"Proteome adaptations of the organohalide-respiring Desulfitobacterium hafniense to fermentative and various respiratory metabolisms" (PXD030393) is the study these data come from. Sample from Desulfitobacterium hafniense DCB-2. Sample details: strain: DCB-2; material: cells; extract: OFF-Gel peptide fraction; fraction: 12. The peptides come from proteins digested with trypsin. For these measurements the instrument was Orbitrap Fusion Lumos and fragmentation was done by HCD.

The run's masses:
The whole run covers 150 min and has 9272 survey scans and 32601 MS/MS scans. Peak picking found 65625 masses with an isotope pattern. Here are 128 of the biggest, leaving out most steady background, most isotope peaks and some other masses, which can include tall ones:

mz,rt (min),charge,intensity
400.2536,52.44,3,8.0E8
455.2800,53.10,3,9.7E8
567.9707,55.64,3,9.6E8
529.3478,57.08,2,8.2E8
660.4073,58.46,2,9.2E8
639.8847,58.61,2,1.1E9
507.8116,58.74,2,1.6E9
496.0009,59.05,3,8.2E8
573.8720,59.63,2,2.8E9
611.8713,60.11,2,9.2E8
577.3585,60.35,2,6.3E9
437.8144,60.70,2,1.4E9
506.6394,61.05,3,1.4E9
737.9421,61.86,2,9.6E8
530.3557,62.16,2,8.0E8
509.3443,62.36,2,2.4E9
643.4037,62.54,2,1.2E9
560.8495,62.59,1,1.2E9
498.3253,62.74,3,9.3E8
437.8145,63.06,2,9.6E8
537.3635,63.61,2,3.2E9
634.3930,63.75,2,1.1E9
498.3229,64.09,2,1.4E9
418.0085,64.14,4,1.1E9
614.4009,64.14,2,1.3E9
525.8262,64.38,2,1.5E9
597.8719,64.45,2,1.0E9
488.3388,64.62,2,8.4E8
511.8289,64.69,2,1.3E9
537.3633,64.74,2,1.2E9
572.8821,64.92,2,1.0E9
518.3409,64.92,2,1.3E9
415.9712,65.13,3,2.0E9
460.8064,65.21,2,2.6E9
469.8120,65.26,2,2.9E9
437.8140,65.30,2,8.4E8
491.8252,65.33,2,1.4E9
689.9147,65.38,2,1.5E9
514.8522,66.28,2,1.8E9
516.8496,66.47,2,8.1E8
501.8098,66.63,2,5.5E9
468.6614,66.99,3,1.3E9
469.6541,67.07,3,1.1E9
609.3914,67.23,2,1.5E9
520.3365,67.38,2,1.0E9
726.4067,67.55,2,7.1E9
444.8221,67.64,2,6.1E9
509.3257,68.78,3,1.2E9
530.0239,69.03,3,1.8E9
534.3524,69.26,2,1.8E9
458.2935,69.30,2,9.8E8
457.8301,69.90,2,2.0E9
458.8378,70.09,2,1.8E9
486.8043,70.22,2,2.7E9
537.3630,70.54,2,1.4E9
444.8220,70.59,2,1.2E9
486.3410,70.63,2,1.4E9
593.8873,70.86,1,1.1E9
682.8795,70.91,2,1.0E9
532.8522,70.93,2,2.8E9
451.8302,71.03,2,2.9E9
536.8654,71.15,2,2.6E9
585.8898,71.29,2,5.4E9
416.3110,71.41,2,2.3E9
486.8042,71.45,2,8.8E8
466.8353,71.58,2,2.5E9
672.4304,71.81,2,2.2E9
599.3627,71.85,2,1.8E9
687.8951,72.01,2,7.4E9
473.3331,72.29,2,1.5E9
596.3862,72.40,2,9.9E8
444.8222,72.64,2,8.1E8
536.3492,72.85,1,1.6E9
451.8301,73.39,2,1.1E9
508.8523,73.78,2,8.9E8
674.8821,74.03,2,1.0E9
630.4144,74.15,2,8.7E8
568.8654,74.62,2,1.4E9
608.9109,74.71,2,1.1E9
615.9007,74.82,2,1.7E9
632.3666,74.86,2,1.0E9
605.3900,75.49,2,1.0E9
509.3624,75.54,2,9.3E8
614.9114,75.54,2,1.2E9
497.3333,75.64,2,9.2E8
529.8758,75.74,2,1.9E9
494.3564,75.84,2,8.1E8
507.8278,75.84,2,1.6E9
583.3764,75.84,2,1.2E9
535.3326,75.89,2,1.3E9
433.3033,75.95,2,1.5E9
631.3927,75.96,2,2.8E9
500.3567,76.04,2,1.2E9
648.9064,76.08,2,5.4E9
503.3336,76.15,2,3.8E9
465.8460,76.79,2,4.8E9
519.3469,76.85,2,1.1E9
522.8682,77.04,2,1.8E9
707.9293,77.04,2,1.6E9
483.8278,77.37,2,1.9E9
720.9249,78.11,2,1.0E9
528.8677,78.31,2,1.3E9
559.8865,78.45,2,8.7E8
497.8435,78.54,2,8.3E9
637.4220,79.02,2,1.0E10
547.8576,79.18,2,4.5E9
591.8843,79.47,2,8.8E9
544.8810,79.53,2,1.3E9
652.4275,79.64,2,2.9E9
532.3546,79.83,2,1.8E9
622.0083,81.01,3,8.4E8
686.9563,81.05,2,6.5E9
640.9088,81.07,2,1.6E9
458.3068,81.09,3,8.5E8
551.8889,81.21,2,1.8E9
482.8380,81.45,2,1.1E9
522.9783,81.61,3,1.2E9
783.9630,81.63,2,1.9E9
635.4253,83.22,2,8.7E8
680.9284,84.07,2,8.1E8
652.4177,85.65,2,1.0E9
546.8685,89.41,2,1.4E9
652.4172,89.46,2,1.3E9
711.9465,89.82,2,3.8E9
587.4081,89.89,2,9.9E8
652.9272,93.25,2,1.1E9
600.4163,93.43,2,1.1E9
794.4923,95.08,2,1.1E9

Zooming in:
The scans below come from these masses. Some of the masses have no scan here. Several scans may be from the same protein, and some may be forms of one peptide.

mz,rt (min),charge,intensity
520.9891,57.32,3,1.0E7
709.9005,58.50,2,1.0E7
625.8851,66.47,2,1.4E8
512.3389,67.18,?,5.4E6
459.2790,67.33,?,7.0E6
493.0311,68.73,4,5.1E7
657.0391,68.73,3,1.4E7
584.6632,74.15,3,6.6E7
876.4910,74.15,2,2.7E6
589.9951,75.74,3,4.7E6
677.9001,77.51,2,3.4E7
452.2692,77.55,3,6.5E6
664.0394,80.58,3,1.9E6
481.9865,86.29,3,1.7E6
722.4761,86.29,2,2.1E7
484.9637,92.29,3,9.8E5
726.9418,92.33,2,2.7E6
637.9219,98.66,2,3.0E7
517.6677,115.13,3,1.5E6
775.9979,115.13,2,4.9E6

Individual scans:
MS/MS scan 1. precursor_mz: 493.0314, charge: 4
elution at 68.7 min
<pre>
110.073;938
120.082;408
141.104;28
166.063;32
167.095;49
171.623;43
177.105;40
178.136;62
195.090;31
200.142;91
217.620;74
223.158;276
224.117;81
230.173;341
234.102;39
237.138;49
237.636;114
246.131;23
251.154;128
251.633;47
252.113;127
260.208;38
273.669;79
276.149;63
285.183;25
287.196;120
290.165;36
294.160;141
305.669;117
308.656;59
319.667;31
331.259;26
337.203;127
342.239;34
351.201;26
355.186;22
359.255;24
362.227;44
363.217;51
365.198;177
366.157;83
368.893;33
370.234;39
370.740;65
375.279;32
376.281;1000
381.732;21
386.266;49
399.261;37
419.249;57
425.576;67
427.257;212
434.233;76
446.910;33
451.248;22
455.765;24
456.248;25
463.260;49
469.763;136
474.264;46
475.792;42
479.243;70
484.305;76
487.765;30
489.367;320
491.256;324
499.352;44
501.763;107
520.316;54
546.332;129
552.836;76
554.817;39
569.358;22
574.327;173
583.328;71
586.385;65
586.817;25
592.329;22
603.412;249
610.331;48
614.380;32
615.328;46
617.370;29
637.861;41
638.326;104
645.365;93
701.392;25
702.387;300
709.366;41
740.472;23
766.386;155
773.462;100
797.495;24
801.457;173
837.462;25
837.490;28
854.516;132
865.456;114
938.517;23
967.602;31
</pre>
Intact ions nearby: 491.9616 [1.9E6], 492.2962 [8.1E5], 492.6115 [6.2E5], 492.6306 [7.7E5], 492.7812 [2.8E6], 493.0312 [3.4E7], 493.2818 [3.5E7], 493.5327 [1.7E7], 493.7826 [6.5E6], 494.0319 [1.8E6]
Assignment: [TMT6plex]-GM[Oxidation]GFAGVHIGGHNIK[TMT6plex]
Certainty: high
Other candidates: -
Source protein: Methylenetetrahydrofolate reductase (Dhaf_0077, B8FY41)
Interpreted peaks: y1 +K[TMT6plex] (376.281) | y2 +I (489.367) | y3 +N (603.412) | y4 +H (740.472) | y4++ (370.740) | y5 +G (797.495) | y6 +G (854.516) | y7 +I (967.602) | y7++ (484.305) | y8++ +H (552.836) | y8+++ (368.893) | b1 +[TMT6plex]-G (287.196) | b2 +M[Oxidation] (434.233) | b3 +G (491.256) | b4 +F (638.326) | b5 +A (709.366) | b6 +G (766.386) | b7 +V (865.456) | b8++ +H (501.763) | b10++ +IG (586.817) | b11++ +G (615.328) | y1-NH3 (359.255) | y3-NH3 (586.385) | y4-NH3++ (362.227) | y6-NH3 (837.490) | y6-NH3++ (419.249) | y7-NH3++ (475.792) | b2-CH4SO (370.234) | b3-CH4SO (427.257) | b4-CH4SO (574.327) | b5-CH4SO (645.365) | b6-CH4SO (702.387) | b7-CH4SO (801.457) | b8-CH4SO (938.517) | a3 (463.260) | a4 (610.331) | a7 (837.462) | GH-CO internal (167.095) | GH internal (195.090) | HI-CO internal (223.158) | HN-CO internal (224.117) | VH internal (237.138) | HI internal (251.154) | HN internal (252.113) | GVH internal (294.160) | HNI internal (365.198) | GGHN internal (366.157) | H immonium (110.073) | F immonium (120.082) | cleaved tag (230.173)

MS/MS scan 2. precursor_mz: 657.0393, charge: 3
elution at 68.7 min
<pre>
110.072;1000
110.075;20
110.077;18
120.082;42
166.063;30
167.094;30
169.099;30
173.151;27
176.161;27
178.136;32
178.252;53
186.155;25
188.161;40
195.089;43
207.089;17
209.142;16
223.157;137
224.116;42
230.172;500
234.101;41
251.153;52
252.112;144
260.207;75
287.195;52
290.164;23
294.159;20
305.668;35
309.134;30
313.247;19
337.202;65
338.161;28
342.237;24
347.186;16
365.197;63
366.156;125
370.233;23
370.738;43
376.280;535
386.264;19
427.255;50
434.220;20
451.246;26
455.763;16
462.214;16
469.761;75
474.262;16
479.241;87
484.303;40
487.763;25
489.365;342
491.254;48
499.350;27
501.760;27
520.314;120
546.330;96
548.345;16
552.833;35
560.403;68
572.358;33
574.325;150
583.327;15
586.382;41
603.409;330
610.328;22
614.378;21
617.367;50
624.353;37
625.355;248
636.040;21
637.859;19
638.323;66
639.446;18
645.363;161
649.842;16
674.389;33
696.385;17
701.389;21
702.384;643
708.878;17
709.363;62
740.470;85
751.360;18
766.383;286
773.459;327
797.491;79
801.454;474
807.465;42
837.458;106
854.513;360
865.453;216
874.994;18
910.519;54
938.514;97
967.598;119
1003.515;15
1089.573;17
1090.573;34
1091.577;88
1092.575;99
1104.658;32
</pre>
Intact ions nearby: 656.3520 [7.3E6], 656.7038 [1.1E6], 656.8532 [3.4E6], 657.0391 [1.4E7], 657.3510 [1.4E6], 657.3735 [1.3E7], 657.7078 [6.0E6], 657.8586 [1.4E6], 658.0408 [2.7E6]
The same neutral mass as scan 1, in a different charge state and at about the same time. Recurring here: scan 1's y3, y4, y4++, y5, y6, y7, y7++ and y8++.
Assignment: [TMT6plex]-GM[Oxidation]GFAGVHIGGHNIK[TMT6plex]
Certainty: high
Other candidates: -
Source protein: Methylenetetrahydrofolate reductase (Dhaf_0077, B8FY41)
Interpreted peaks: y1 +K[TMT6plex] (376.280) | y2 +I (489.365) | y3 +N (603.409) | y4 +H (740.470) | y4++ (370.738) | y5 +G (797.491) | y6 +G (854.513) | y7 +I (967.598) | y7++ (484.303) | y8 +H (1104.658) | y8++ (552.833) | b1 +[TMT6plex]-G (287.195) | b3 +M[Oxidation]G (491.254) | b4 +F (638.323) | b5 +A (709.363) | b6 +G (766.383) | b7 +V (865.453) | b8++ +H (501.760) | y3-NH3 (586.382) | b2-CH4SO (370.233) | b3-CH4SO (427.255) | b4-CH4SO (574.325) | b5-CH4SO (645.363) | b6-CH4SO (702.384) | b7-CH4SO (801.454) | b8-CH4SO (938.514) | a4 (610.328) | a7 (837.458) | GH-CO internal (167.094) | GH internal (195.089) | HI-CO internal (223.157) | HN-CO internal (224.116) | HI internal (251.153) | HN internal (252.112) | GVH internal (294.159) | GHN internal (309.134) | HNI internal (365.197) | GGHN internal (366.156) | H immonium (110.072) | F immonium (120.082) | cleaved tag (230.172)

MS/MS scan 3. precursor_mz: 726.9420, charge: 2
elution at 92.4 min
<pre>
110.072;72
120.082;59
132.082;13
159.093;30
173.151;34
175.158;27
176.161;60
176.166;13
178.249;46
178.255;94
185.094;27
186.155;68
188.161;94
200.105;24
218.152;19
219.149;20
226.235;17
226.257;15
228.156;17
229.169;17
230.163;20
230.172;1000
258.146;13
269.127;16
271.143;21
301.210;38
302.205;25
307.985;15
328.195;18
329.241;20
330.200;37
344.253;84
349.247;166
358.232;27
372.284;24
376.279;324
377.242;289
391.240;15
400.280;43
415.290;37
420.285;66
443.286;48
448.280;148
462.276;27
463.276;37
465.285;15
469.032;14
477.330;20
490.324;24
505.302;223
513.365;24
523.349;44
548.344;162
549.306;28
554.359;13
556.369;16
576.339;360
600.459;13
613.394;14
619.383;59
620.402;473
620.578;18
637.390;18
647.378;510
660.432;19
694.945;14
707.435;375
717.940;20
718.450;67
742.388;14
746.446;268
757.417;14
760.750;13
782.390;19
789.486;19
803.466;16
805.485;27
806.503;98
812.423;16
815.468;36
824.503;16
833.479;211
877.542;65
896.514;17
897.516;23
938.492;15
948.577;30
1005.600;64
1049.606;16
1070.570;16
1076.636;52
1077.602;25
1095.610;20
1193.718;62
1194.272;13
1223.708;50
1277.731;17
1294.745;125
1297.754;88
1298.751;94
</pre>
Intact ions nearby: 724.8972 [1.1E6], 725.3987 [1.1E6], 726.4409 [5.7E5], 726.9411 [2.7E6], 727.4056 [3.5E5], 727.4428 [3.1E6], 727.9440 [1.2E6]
Assignment: [TMT6plex]-FAGAAVSPFK[TMT6plex]
Certainty: high
Other candidates: -
Source protein: Methylenetetrahydrofolate reductase (Dhaf_0077, B8FY41)
Interpreted peaks: y1 +K[TMT6plex] (376.279) | y2 +F (523.349) | y3 +P (620.402) | y4 +S (707.435) | y5 +V (806.503) | y6 +A (877.542) | y7 +A (948.577) | y8 +G (1005.600) | y9 +A (1076.636) | b1 +[TMT6plex]-F (377.242) | b2 +A (448.280) | b3 +G (505.302) | b4 +A (576.339) | b5 +A (647.378) | b6 +V (746.446) | b7 +S (833.479) | b9 +PF (1077.602) | b7-H2O (815.468) | a1 (349.247) | a2 (420.285) | a4 (548.344) | a5 (619.383) | a6 (718.450) | a7 (805.485) | a9 (1049.606) | precursor-H2O++ (717.940) | SP internal (185.094) | AGA internal (200.105) | AVS internal (258.146) | AGAA internal (271.143) | F immonium (120.082) | cleaved tag (230.172)

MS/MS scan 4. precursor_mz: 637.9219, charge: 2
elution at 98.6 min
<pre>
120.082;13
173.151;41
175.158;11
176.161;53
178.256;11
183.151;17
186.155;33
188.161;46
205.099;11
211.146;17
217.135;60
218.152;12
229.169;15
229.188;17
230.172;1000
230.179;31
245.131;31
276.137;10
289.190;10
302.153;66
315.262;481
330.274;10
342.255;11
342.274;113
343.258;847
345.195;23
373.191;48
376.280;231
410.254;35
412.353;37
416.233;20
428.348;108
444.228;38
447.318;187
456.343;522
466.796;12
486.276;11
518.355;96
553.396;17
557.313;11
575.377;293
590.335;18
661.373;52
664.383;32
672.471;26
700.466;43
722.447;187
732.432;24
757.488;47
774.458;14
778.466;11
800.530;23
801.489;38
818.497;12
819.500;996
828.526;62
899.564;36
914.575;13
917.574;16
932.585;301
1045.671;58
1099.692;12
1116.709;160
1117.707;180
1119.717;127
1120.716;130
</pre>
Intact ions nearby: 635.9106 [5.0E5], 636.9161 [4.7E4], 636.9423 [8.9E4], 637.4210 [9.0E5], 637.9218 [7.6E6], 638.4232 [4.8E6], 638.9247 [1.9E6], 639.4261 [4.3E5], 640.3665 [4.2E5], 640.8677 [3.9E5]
Assignment: [TMT6plex]-ILPFGAAK[TMT6plex]
Certainty: high
Other candidates: -
Source protein: Methylenetetrahydrofolate reductase (Dhaf_0077, B8FY41)
Interpreted peaks: y1 +K[TMT6plex] (376.280) | y2 +A (447.318) | y3 +A (518.355) | y4 +G (575.377) | y5 +F (722.447) | y6 +P (819.500) | y6++ (410.254) | y7 +L (932.585) | y7++ (466.796) | b1 +[TMT6plex]-I (343.258) | b2 +L (456.343) | b3 +P (553.396) | b4 +F (700.466) | b5 +G (757.488) | b6 +A (828.526) | b7 +A (899.564) | a1 (315.262) | a2 (428.348) | a4 (672.471) | a6 (800.530) | LP-CO internal (183.151) | FG internal (205.099) | LP internal (211.146) | PF-CO internal (217.135) | PF internal (245.131) | FGA internal (276.137) | PFG internal (302.153) | PFGA internal (373.191) | PFGAA internal (444.228) | F immonium (120.082) | cleaved tag (230.172)

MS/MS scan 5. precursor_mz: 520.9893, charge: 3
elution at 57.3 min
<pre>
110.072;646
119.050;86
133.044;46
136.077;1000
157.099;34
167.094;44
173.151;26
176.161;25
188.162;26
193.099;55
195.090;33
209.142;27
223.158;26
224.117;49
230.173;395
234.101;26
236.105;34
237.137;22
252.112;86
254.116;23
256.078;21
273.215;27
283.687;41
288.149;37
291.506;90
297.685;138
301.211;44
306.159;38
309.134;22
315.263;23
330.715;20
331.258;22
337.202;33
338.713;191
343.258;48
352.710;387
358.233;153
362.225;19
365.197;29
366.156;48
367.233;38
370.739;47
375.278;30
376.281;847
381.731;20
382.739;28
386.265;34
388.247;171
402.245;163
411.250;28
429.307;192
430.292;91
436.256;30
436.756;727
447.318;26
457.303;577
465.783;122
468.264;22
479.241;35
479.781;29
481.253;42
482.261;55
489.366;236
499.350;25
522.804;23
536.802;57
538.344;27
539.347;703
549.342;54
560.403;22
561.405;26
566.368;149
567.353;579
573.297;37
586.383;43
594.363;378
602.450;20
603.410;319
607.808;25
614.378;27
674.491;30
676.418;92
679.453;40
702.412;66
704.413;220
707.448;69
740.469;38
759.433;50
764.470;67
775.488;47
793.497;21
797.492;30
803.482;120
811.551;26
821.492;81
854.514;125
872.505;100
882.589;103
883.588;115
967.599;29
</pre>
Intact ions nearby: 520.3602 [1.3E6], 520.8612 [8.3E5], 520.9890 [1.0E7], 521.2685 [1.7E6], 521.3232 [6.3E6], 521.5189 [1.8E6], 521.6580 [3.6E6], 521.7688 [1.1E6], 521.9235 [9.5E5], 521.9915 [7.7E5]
Compared with scan 2, the neutral mass is about 408.15 Da lighter. Shared peaks include that scan's y1, y2, y3, y4, y4++, y5, y6 and y7. Moved by the same mass, divided by the ion's charge: that scan's b5 to 301.211 (b1 here), b6 to 358.233 (b2 here), b7 to 457.303 (b3 here), b8++ to 297.685 (b4++ here).
Assignment: [TMT6plex]-AGVHIGGHNIK[TMT6plex]
Certainty: high
Other candidates: -
Source protein: Methylenetetrahydrofolate reductase (Dhaf_0077, B8FY41)
Interpreted peaks: y1 +K[TMT6plex] (376.281) | y2 +I (489.366) | y3 +N (603.410) | y4 +H (740.469) | y4++ (370.739) | y5 +G (797.492) | y6 +G (854.514) | y7 +I (967.599) | b1 +[TMT6plex]-A (301.211) | b2 +G (358.233) | b3 +V (457.303) | b4 +H (594.363) | b4++ (297.685) | b5 +I (707.448) | b6 +G (764.470) | b6++ (382.739) | b7 +G (821.492) | b7++ (411.250) | b8++ +H (479.781) | b9++ +N (536.802) | y3-NH3 (586.383) | y4-NH3++ (362.225) | b7-H2O (803.482) | b7-H2O++ (402.245) | a1 (273.215) | a3 (429.307) | a4 (566.368) | a5 (679.453) | a7 (793.497) | GGH internal (252.112) | GHN internal (309.134) | HNI internal (365.197) | GGHN internal (366.156) | H immonium (110.072) | cleaved tag (230.173)

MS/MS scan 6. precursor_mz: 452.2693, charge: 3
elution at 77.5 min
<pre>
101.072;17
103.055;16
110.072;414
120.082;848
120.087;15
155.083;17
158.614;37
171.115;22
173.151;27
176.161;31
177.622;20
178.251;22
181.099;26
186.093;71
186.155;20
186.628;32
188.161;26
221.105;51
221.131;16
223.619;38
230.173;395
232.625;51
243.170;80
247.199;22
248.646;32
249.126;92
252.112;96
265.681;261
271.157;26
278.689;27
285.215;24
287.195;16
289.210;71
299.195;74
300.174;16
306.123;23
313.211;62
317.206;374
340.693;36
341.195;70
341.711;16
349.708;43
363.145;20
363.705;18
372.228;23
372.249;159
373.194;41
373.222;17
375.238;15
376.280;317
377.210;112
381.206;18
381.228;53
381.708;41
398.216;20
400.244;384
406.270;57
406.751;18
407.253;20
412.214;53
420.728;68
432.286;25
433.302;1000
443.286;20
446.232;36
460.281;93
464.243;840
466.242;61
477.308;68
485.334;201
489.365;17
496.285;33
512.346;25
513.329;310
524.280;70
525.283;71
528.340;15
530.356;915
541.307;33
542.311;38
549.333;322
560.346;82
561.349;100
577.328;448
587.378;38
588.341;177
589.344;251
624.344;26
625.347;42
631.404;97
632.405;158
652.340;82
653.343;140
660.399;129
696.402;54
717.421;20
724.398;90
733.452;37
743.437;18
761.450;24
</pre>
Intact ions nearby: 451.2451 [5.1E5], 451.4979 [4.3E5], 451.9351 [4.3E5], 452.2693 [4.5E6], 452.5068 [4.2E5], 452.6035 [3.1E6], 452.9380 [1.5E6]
Assignment: [TMT6plex]-SM[Oxidation]LFTPGK[TMT6plex]
Certainty: high
Other candidates: -
Source protein: Methylenetetrahydrofolate reductase (Dhaf_0077, B8FY41)
Interpreted peaks: y1 +K[TMT6plex] (376.280) | y2 +G (433.302) | y3 +P (530.356) | y3++ (265.681) | y4 +T (631.404) | b1 +[TMT6plex]-S (317.206) | b2 +M[Oxidation] (464.243) | b3 +L (577.328) | b4 +F (724.398) | y3-H2O (512.346) | y3-NH3 (513.329) | y5-NH3 (761.450) | y5-NH3++ (381.228) | b2-CH4SO (400.244) | b2-H2O (446.232) | b4-CH4SO (660.399) | a1 (289.210) | a3 (549.333) | a4 (696.402) | PG internal (155.083) | FT-CO internal (221.131) | FT internal (249.126) | F immonium (120.082) | cleaved tag (230.173)

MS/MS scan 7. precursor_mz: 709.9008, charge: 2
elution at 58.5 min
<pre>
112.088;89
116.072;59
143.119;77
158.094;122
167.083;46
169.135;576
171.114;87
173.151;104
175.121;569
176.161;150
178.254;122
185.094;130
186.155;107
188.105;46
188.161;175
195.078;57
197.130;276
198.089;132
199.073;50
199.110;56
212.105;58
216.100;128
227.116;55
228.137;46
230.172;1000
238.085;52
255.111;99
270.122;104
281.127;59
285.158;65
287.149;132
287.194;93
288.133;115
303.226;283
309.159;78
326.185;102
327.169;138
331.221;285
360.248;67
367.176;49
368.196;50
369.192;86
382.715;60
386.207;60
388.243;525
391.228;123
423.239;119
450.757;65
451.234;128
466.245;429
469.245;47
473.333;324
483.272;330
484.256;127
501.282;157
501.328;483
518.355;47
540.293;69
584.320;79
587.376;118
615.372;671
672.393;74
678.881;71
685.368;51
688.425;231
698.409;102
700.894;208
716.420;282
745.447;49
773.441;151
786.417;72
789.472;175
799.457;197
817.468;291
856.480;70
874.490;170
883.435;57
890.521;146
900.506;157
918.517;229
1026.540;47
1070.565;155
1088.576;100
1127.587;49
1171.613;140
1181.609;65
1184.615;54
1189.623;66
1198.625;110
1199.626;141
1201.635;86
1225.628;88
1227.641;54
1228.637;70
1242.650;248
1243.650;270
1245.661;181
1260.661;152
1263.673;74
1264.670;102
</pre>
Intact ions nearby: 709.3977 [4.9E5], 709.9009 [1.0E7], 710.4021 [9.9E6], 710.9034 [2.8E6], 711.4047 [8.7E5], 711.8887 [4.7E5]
Assignment: [TMT6plex]-TGLNTTTP[Oxidation]VNR
Certainty: low
Other candidates: -
Source protein: Methylenetetrahydrofolate reductase (Dhaf_0077, B8FY41), if the peptide is right
Interpreted peaks: y1 +R (175.121) | y4 +P[Oxidation]VN (501.282) | y10 (1088.576) | b1 +[TMT6plex]-T (331.221) | b2 +G (388.243) | b3 +L (501.328) | b4 +N (615.372) | b5 +T (716.420) | b6 +T (817.468) | b7 +T (918.517) | y1-NH3 (158.094) | y4-H2O (483.272) | y4-NH3 (484.256) | y5-H2O (584.320) | y6-H2O (685.368) | y7-H2O (786.417) | y10-H2O (1070.565) | b5-H2O (698.409) | b6-H2O (799.457) | b7-H2O (900.506) | a1 (303.226) | a2 (360.248) | a3 (473.333) | a4 (587.376) | a5 (688.425) | a6 (789.472) | a7 (890.521) | precursor-H2O++ (700.894) | GLN internal (285.158) | P[Oxidation]VN internal (327.169) | GLNT internal (386.207) | R-NH3 immonium (112.088) | cleaved tag (230.172)

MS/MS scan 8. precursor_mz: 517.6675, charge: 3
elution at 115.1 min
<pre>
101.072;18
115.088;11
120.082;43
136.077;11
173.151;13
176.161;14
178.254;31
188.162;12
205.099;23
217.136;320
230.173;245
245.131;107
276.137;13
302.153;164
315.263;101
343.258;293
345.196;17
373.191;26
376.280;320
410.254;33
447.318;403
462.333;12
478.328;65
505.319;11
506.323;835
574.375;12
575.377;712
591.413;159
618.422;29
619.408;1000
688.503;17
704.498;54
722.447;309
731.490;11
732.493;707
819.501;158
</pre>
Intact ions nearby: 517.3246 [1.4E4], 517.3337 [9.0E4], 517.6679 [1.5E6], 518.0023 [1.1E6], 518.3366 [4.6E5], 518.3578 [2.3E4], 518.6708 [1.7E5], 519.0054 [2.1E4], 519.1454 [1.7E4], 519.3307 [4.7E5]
Compared with scan 4, this peptide measures about 276.15 Da heavier. The peaks in common include that scan's b1, y1, y2, y4, y5, y6 and y6++. Shifted by that mass: scan 4's b2 to 732.493 (b4 here).
Assignment: [TMT6plex]-IYILPFGAAK[TMT6plex]
Certainty: high
Other candidates: -
Source protein: Methylenetetrahydrofolate reductase (Dhaf_0077, B8FY41)
Interpreted peaks: y1 +K[TMT6plex] (376.280) | y2 +A (447.318) | y4 +GA (575.377) | y5 +F (722.447) | y6 +P (819.501) | y6++ (410.254) | b1 +[TMT6plex]-I (343.258) | b2 +Y (506.323) | b3 +I (619.408) | b4 +L (732.493) | a1 (315.263) | a2 (478.328) | a3 (591.413) | a4 (704.498) | FG internal (205.099) | PF-CO internal (217.136) | PF internal (245.131) | FGA internal (276.137) | PFG internal (302.153) | PFGA internal (373.191) | F immonium (120.082) | Y immonium (136.077) | cleaved tag (230.173)

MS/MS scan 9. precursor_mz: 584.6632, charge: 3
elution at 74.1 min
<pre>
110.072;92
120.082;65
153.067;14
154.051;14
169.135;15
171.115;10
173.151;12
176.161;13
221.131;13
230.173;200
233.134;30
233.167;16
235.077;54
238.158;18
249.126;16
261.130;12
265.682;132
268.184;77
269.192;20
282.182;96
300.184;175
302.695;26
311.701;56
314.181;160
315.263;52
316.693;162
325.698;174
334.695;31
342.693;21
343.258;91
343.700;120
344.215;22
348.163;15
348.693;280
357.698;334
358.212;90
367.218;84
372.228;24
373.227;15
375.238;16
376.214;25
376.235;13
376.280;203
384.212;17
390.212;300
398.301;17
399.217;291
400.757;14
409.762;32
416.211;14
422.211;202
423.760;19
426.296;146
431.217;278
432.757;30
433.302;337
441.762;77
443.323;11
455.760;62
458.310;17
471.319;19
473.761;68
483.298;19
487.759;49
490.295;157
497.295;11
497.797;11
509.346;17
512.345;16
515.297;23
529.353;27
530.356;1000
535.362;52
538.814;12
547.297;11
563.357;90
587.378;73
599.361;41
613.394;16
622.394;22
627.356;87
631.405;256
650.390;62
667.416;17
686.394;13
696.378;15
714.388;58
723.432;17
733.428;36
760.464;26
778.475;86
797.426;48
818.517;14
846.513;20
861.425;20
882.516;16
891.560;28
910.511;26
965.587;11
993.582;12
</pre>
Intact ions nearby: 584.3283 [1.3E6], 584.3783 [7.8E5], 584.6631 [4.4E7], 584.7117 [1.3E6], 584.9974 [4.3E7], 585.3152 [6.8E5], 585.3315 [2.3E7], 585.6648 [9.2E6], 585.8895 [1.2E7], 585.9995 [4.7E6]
Relative to scan 6, this peptide measures about 397.18 Da heavier. The peaks in common include scan 6's y1, y2, y3, y3++ and y4. Moved by the same mass: that scan's b1 to 714.388 (b4 here), b2 to 861.425 (b5 here).
Assignment: [TMT6plex]-LM[Oxidation]HSM[Oxidation]LFTPGK[TMT6plex]
Certainty: high
Other candidates: -
Source protein: Methylenetetrahydrofolate reductase (Dhaf_0077, B8FY41)
Interpreted peaks: y1 +K[TMT6plex] (376.280) | y2 +G (433.302) | y3 +P (530.356) | y3++ (265.682) | y4 +T (631.405) | y5 +F (778.475) | y6 +L (891.560) | b1 +[TMT6plex]-L (343.258) | b2 +M[Oxidation] (490.295) | b3 +H (627.356) | b3++ (314.181) | b4 +S (714.388) | b4++ (357.698) | b5 +M[Oxidation] (861.425) | b5++ (431.217) | b6++ +L (487.759) | y3-H2O (512.345) | y4-H2O (613.394) | y5-H2O (760.464) | b2-CH4SO (426.296) | b3-CH4SO (563.357) | b4-CH4SO (650.390) | b4-H2O (696.378) | b4-H2O++ (348.693) | b5-CH4SO (797.426) | b5-H2O++ (422.211) | b6-CH4SO (910.511) | a1 (315.263) | a3 (599.361) | a4 (686.394) | FT-CO internal (221.131) | M[Oxidation]L-CO internal (233.134) | SM[Oxidation] internal (235.077) | FT internal (249.126) | M[Oxidation]L internal (261.130) | SM[Oxidation]L internal (348.163) | H immonium (110.072) | F immonium (120.082) | cleaved tag (230.173)

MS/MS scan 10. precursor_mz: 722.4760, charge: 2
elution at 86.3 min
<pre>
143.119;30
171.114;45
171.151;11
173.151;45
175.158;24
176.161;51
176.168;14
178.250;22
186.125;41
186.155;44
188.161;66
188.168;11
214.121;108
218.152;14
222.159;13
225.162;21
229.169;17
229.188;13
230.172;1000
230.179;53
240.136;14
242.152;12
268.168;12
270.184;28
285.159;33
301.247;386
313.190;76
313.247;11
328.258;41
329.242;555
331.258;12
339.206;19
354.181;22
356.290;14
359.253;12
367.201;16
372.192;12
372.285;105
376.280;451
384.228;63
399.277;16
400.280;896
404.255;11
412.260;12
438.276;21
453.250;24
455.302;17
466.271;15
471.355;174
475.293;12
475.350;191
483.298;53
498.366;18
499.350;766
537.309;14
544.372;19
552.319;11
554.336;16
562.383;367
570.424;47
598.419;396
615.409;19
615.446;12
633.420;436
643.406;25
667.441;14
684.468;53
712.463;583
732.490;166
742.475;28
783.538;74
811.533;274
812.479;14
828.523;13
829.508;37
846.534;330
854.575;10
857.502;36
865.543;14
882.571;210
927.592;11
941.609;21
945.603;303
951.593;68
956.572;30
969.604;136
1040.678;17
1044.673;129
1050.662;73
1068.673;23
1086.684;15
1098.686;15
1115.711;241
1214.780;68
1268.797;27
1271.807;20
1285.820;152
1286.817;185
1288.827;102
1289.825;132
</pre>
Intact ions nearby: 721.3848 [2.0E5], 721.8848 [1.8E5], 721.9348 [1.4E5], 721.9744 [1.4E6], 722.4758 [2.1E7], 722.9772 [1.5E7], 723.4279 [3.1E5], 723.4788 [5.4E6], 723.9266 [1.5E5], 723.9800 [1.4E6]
Assignment: [TMT6plex]-VAVVNVASVK[TMT6plex]
Certainty: high
Other candidates: -
Source protein: Transketolase central region (Dhaf_4744, B8FYY7)
Interpreted peaks: y1 +K[TMT6plex] (376.280) | y2 +V (475.350) | y3 +S (562.383) | y4 +A (633.420) | y5 +V (732.490) | y6 +N (846.534) | y7 +V (945.603) | y8 +V (1044.673) | y9 +A (1115.711) | b1 +[TMT6plex]-V (329.242) | b2 +A (400.280) | b3 +V (499.350) | b4 +V (598.419) | b5 +N (712.463) | b6 +V (811.533) | b7 +A (882.571) | b8 +S (969.604) | b9 +V (1068.673) | y1-NH3 (359.253) | y3-H2O (544.372) | y4-H2O (615.409) | y6-H2O (828.523) | y6-NH3 (829.508) | y7-H2O (927.592) | y9-NH3 (1098.686) | b7-NH3 (865.543) | b8-H2O (951.593) | b9-H2O (1050.662) | a1 (301.247) | a2 (372.285) | a3 (471.355) | a4 (570.424) | a5 (684.468) | a6 (783.538) | a7 (854.575) | a8 (941.609) | a9 (1040.678) | AV-CO internal (143.119) | AV internal (171.114) | VN-CO internal (186.125) | VN internal (214.121) | AVV internal (270.184) | NVA internal (285.159) | VVN internal (313.190) | NVAS internal (372.192) | AVVN internal (384.228) | VVNV internal (412.260) | cleaved tag (230.172)

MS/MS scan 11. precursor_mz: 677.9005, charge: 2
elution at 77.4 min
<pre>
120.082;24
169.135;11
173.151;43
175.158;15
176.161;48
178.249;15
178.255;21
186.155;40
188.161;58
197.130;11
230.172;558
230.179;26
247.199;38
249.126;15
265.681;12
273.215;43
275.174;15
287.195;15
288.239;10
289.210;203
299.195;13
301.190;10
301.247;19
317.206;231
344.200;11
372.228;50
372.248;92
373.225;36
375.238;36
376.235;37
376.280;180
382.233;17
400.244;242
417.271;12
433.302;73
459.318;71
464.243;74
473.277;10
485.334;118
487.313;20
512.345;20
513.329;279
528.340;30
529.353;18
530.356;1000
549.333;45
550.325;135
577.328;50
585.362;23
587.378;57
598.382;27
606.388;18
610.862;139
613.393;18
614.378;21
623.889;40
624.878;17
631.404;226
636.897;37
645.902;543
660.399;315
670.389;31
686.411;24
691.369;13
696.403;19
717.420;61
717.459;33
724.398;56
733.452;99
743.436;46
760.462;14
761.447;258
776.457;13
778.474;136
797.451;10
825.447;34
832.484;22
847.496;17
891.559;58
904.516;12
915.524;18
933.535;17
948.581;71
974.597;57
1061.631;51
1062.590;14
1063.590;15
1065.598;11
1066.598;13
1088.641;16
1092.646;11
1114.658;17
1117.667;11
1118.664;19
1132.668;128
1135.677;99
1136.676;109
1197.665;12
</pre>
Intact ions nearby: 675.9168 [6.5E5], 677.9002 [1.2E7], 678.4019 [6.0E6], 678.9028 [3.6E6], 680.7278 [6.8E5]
The same neutral mass as scan 6, at another charge and at about the same time. The peaks in common include that scan's b1, b2, b3, b4, y1, y2, y3 and y4.
Assignment: [TMT6plex]-SM[Oxidation]LFTPGK[TMT6plex]
Certainty: high
Other candidates: -
Source protein: Methylenetetrahydrofolate reductase (Dhaf_0077, B8FY41)
Interpreted peaks: y1 +K[TMT6plex] (376.280) | y2 +G (433.302) | y3 +P (530.356) | y4 +T (631.404) | y5 +F (778.474) | y6 +L (891.559) | b1 +[TMT6plex]-S (317.206) | b2 +M[Oxidation] (464.243) | b3 +L (577.328) | b4 +F (724.398) | b5 +T (825.447) | y3-H2O (512.345) | y3-NH3 (513.329) | y4-H2O (613.393) | y4-NH3 (614.378) | y5-H2O (760.462) | y5-NH3 (761.447) | y7-CH4SO (974.597) | b2-CH4SO (400.244) | b4-CH4SO (660.399) | b7-CH4SO (915.524) | a1 (289.210) | a3 (549.333) | a4 (696.403) | a5 (797.451) | precursor-CH4SO++ (645.902) | FT internal (249.126) | F immonium (120.082) | cleaved tag (230.172)

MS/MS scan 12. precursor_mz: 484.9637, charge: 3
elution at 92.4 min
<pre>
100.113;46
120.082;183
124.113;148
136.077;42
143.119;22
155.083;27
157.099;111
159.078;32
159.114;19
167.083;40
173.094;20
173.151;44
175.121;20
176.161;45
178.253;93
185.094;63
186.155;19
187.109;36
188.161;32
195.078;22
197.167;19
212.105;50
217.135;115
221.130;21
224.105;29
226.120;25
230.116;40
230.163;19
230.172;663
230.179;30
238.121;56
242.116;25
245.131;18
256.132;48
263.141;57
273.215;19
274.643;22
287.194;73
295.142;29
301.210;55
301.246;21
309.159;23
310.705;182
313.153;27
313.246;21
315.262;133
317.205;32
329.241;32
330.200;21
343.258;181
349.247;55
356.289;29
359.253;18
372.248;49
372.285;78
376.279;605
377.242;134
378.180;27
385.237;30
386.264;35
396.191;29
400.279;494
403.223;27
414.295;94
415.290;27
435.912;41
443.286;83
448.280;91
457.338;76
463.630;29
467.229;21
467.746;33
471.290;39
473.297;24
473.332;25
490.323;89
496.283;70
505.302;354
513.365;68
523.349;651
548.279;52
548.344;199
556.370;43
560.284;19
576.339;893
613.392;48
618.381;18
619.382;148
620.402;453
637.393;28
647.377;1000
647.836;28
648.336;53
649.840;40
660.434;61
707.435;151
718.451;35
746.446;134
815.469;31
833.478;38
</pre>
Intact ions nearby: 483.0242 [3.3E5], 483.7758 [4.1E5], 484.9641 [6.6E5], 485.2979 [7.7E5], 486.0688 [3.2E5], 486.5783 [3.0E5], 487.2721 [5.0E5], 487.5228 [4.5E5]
The same neutral mass as scan 3, at another charge and at about the same time. Recurring here: scan 3's b4, b5, b6, b7, y1, y2, y3 and y4.
Assignment: [TMT6plex]-FAGAAVSPFK[TMT6plex]
Certainty: high
Other candidates: -
Source protein: Methylenetetrahydrofolate reductase (Dhaf_0077, B8FY41)
Interpreted peaks: y1 +K[TMT6plex] (376.279) | y2 +F (523.349) | y3 +P (620.402) | y3++ (310.705) | y4 +S (707.435) | b1 +[TMT6plex]-F (377.242) | b2 +A (448.280) | b3 +G (505.302) | b4 +A (576.339) | b5 +A (647.377) | b6 +V (746.446) | b7 +S (833.478) | y1-NH3 (359.253) | b7-H2O (815.469) | a1 (349.247) | a4 (548.344) | a5 (619.382) | a6 (718.451) | SP-CO internal (157.099) | VS-CO internal (159.114) | SP-H2O internal (167.083) | SP internal (185.094) | VS internal (187.109) | PF-CO internal (217.135) | PF internal (245.131) | F immonium (120.082) | cleaved tag (230.172)

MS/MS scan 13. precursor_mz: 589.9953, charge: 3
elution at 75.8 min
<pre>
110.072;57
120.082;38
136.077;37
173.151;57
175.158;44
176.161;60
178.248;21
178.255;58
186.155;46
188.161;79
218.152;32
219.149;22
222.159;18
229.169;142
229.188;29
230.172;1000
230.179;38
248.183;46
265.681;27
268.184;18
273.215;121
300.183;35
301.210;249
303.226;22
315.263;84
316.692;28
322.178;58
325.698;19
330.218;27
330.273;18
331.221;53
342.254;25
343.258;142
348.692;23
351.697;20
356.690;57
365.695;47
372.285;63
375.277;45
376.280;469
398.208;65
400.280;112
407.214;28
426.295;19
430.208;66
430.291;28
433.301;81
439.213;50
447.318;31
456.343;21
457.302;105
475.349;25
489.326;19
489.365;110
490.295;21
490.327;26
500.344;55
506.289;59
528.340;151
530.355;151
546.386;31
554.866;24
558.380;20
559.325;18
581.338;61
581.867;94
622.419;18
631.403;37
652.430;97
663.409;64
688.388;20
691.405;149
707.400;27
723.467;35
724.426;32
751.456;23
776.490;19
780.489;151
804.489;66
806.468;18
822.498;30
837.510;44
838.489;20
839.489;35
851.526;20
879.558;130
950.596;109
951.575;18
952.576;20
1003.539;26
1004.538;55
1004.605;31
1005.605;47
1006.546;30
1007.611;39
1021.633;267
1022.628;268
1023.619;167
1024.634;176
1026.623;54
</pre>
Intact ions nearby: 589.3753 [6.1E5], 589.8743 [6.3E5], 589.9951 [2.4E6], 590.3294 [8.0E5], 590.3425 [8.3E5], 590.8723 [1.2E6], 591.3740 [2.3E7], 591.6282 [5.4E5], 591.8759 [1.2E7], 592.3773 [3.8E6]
Relative to scan 9, the neutral mass is about 16.00 Da heavier. The peaks in common include that scan's b1, y1, y2, y3, y3++ and y4. Shifted by that mass, divided by the ion's charge: that scan's b2 to 506.289, b3++ to 322.178, b4++ to 365.695, b5++ to 439.213.
Assignment: [TMT6plex]-LM[Dioxidation]HSM[Oxidation]LFTPGK[TMT6plex]
Certainty: fairly high
Other candidates: -
Source protein: Methylenetetrahydrofolate reductase (Dhaf_0077, B8FY41)
Interpreted peaks: y1 +K[TMT6plex] (376.280) | y2 +G (433.301) | y3 +P (530.355) | y3++ (265.681) | y4 +T (631.403) | b1 +[TMT6plex]-L (343.258) | b2 +M[Dioxidation] (506.289) | b3++ +H (322.178) | b4++ +S (365.695) | b5++ +M[Oxidation] (439.213) | b4-H2O++ (356.690) | b5-H2O++ (430.208) | a1 (315.263) | H immonium (110.072) | F immonium (120.082) | cleaved tag (230.172)

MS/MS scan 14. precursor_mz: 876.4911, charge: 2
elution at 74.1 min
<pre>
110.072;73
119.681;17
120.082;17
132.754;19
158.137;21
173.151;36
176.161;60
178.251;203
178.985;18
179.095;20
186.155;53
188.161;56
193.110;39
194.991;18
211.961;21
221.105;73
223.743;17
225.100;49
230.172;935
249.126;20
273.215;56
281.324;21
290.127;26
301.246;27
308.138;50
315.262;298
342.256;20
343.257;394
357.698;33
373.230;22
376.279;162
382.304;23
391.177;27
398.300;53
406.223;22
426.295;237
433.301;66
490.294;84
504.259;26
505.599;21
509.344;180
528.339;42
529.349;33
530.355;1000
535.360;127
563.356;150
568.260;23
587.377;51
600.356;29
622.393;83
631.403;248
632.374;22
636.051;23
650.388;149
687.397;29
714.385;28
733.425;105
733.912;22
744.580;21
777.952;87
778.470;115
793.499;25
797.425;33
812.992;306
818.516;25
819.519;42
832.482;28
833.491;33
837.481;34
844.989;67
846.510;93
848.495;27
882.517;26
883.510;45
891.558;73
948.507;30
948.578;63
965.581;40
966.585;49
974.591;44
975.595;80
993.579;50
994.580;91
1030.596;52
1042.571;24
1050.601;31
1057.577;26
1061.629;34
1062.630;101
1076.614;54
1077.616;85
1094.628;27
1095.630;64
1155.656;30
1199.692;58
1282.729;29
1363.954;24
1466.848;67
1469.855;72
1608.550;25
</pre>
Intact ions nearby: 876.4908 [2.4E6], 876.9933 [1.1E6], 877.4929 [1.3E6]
Same neutral mass as scan 9, at another charge and at about the same time. The peaks in common include scan 9's b2, b4, y1, y2, y3, y4, y5 and y6.
Assignment: [TMT6plex]-LM[Oxidation]HSM[Oxidation]LFTPGK[TMT6plex]
Certainty: high
Other candidates: -
Source protein: Methylenetetrahydrofolate reductase (Dhaf_0077, B8FY41)
Interpreted peaks: y1 +K[TMT6plex] (376.279) | y2 +G (433.301) | y3 +P (530.355) | y4 +T (631.403) | y5 +F (778.470) | y6 +L (891.558) | b1 +[TMT6plex]-L (343.257) | b2 +M[Oxidation] (490.294) | b4 +HS (714.385) | y7-CH4SO (974.591) | y8-CH4SO (1061.629) | b2-CH4SO (426.295) | b3-CH4SO (563.356) | b4-CH4SO (650.388) | b5-CH4SO (797.425) | b7-CH4SO (1057.577) | a1 (315.262) | H immonium (110.072) | F immonium (120.082) | cleaved tag (230.172)

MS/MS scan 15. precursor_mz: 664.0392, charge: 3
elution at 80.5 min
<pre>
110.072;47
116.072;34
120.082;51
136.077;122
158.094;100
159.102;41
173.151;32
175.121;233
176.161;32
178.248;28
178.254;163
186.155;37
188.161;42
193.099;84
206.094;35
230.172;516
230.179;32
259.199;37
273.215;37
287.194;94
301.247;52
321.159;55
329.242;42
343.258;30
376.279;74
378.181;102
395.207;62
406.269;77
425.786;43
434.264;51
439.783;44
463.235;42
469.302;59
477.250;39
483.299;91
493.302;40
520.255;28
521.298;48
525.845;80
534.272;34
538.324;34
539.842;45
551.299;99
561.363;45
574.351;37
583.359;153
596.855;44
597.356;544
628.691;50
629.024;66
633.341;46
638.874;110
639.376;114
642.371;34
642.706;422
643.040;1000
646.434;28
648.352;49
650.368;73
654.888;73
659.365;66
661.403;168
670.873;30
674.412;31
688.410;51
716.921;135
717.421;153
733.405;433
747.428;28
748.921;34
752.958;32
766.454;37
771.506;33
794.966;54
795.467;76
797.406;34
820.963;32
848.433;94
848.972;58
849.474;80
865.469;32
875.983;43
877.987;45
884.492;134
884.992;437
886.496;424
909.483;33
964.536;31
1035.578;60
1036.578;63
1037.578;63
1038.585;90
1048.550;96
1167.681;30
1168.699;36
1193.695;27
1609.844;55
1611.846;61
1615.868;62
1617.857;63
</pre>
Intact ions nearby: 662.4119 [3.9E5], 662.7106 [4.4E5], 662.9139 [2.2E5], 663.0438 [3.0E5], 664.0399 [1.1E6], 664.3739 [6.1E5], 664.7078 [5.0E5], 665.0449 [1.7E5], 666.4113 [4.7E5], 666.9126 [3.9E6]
Assignment: [TMT6plex]-GFSK[TMT6plex]SLDM[Oxidation]VGVGYR
Certainty: high
Other candidates: -
Source protein: Large ribosomal subunit protein uL6 (rplF, B8G1Y1)
Interpreted peaks: y1 +R (175.121) | y3 +GY (395.207) | y5 +GV (551.299) | y6 +V (650.368) | y7 +M[Oxidation] (797.406) | b1 +[TMT6plex]-G (287.194) | b2 +F (434.264) | b3 +S (521.298) | b4++ +K[TMT6plex] (439.783) | b5++ +S (483.299) | b6++ +L (539.842) | b7 +D (1193.695) | b7++ (597.356) | b8++ +M[Oxidation] (670.873) | b10++ +VG (748.921) | y1-NH3 (158.094) | y2-NH3 (321.159) | y3-NH3 (378.181) | y4-NH3 (477.250) | y5-NH3 (534.272) | y6-NH3 (633.341) | y7-CH4SO (733.405) | y8-CH4SO (848.433) | y10-CH4SO (1048.550) | a1 (259.199) | a2 (406.269) | a3 (493.302) | precursor-CH4SO+++ (642.706) | F immonium (120.082) | Y immonium (136.077) | cleaved tag (230.172)

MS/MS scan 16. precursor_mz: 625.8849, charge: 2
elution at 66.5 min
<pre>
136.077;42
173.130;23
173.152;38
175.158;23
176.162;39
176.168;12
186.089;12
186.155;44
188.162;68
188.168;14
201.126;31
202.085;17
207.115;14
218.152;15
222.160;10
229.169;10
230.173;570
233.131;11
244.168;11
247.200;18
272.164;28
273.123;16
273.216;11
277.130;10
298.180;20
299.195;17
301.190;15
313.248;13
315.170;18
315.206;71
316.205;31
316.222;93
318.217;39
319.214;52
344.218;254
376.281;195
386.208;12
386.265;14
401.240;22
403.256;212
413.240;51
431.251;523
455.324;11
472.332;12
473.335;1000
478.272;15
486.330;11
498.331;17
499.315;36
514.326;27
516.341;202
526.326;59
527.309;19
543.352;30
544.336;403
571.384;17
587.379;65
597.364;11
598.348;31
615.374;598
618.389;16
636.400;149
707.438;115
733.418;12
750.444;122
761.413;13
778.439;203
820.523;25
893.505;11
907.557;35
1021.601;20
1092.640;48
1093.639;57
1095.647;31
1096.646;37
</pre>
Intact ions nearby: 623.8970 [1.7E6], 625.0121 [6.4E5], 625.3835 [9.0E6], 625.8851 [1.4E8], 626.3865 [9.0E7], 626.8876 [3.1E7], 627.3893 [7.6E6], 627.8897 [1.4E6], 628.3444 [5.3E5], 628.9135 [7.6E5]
Assignment: [TMT6plex]-NSIAYPK[TMT6plex]
Certainty: high
Other candidates: -
Source protein: Transketolase central region (Dhaf_4744, B8FYY7)
Interpreted peaks: y1 +K[TMT6plex] (376.281) | y2 +P (473.335) | y3 +Y (636.400) | y4 +A (707.438) | y5 +I (820.523) | y6 +S (907.557) | b1 +[TMT6plex]-N (344.218) | b2 +S (431.251) | b3 +I (544.336) | b4 +A (615.374) | b5 +Y (778.439) | y2-H2O (455.324) | y3-H2O (618.389) | b2-H2O (413.240) | b3-H2O (526.326) | b3-NH3 (527.309) | b4-H2O (597.364) | b4-NH3 (598.348) | b5-NH3 (761.413) | a1 (316.222) | a2 (403.256) | a3 (516.341) | a4 (587.379) | a5 (750.444) | SI-CO internal (173.130) | SI internal (201.126) | SIA internal (272.164) | Y immonium (136.077) | cleaved tag (230.173)

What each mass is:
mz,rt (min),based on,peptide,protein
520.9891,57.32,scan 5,[TMT6plex]-AGVHIGGHNIK[TMT6plex],Methylenetetrahydrofolate reductase (B8FY41)
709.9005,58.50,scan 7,[TMT6plex]-TGLNTTTP[Oxidation]VNR (uncertain),"Methylenetetrahydrofolate reductase (B8FY41), if the peptide is right"
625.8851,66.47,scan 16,[TMT6plex]-NSIAYPK[TMT6plex],Transketolase central region (B8FYY7)
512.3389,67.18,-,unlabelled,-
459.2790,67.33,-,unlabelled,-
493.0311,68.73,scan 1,[TMT6plex]-GM[Oxidation]GFAGVHIGGHNIK[TMT6plex],Methylenetetrahydrofolate reductase (B8FY41)
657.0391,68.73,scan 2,[TMT6plex]-GM[Oxidation]GFAGVHIGGHNIK[TMT6plex],Methylenetetrahydrofolate reductase (B8FY41)
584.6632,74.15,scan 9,[TMT6plex]-LM[Oxidation]HSM[Oxidation]LFTPGK[TMT6plex],Methylenetetrahydrofolate reductase (B8FY41)
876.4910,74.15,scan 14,[TMT6plex]-LM[Oxidation]HSM[Oxidation]LFTPGK[TMT6plex],Methylenetetrahydrofolate reductase (B8FY41)
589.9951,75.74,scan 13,[TMT6plex]-LM[Dioxidation]HSM[Oxidation]LFTPGK[TMT6plex],Methylenetetrahydrofolate reductase (B8FY41)
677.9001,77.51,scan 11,[TMT6plex]-SM[Oxidation]LFTPGK[TMT6plex],Methylenetetrahydrofolate reductase (B8FY41)
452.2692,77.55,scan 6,[TMT6plex]-SM[Oxidation]LFTPGK[TMT6plex],Methylenetetrahydrofolate reductase (B8FY41)
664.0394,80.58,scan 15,[TMT6plex]-GFSK[TMT6plex]SLDM[Oxidation]VGVGYR,rplF
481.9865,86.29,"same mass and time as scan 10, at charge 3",[TMT6plex]-VAVVNVASVK[TMT6plex],Transketolase central region (B8FYY7)
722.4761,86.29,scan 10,[TMT6plex]-VAVVNVASVK[TMT6plex],Transketolase central region (B8FYY7)
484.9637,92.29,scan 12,[TMT6plex]-FAGAAVSPFK[TMT6plex],Methylenetetrahydrofolate reductase (B8FY41)
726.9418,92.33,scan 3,[TMT6plex]-FAGAAVSPFK[TMT6plex],Methylenetetrahydrofolate reductase (B8FY41)
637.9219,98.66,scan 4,[TMT6plex]-ILPFGAAK[TMT6plex],Methylenetetrahydrofolate reductase (B8FY41)
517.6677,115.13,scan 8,[TMT6plex]-IYILPFGAAK[TMT6plex],Methylenetetrahydrofolate reductase (B8FY41)
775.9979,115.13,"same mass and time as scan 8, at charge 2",[TMT6plex]-IYILPFGAAK[TMT6plex],Methylenetetrahydrofolate reductase (B8FY41)

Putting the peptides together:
- Scans 1, 2, 3, 4, 5, 6, 8, 9, 11, 12, 13 and 14: 7 peptides of Methylenetetrahydrofolate reductase (Dhaf_0077, B8FY41). These scans cover residues 163-172, 227-236, 283-297 and 367-377 of its 523 residues. Scan 7 may belong here too.
- Scans 10 and 16: 2 peptides of Transketolase central region (Dhaf_4744, B8FYY7). These scans cover residues 91-97 and 217-226 of its 311 residues.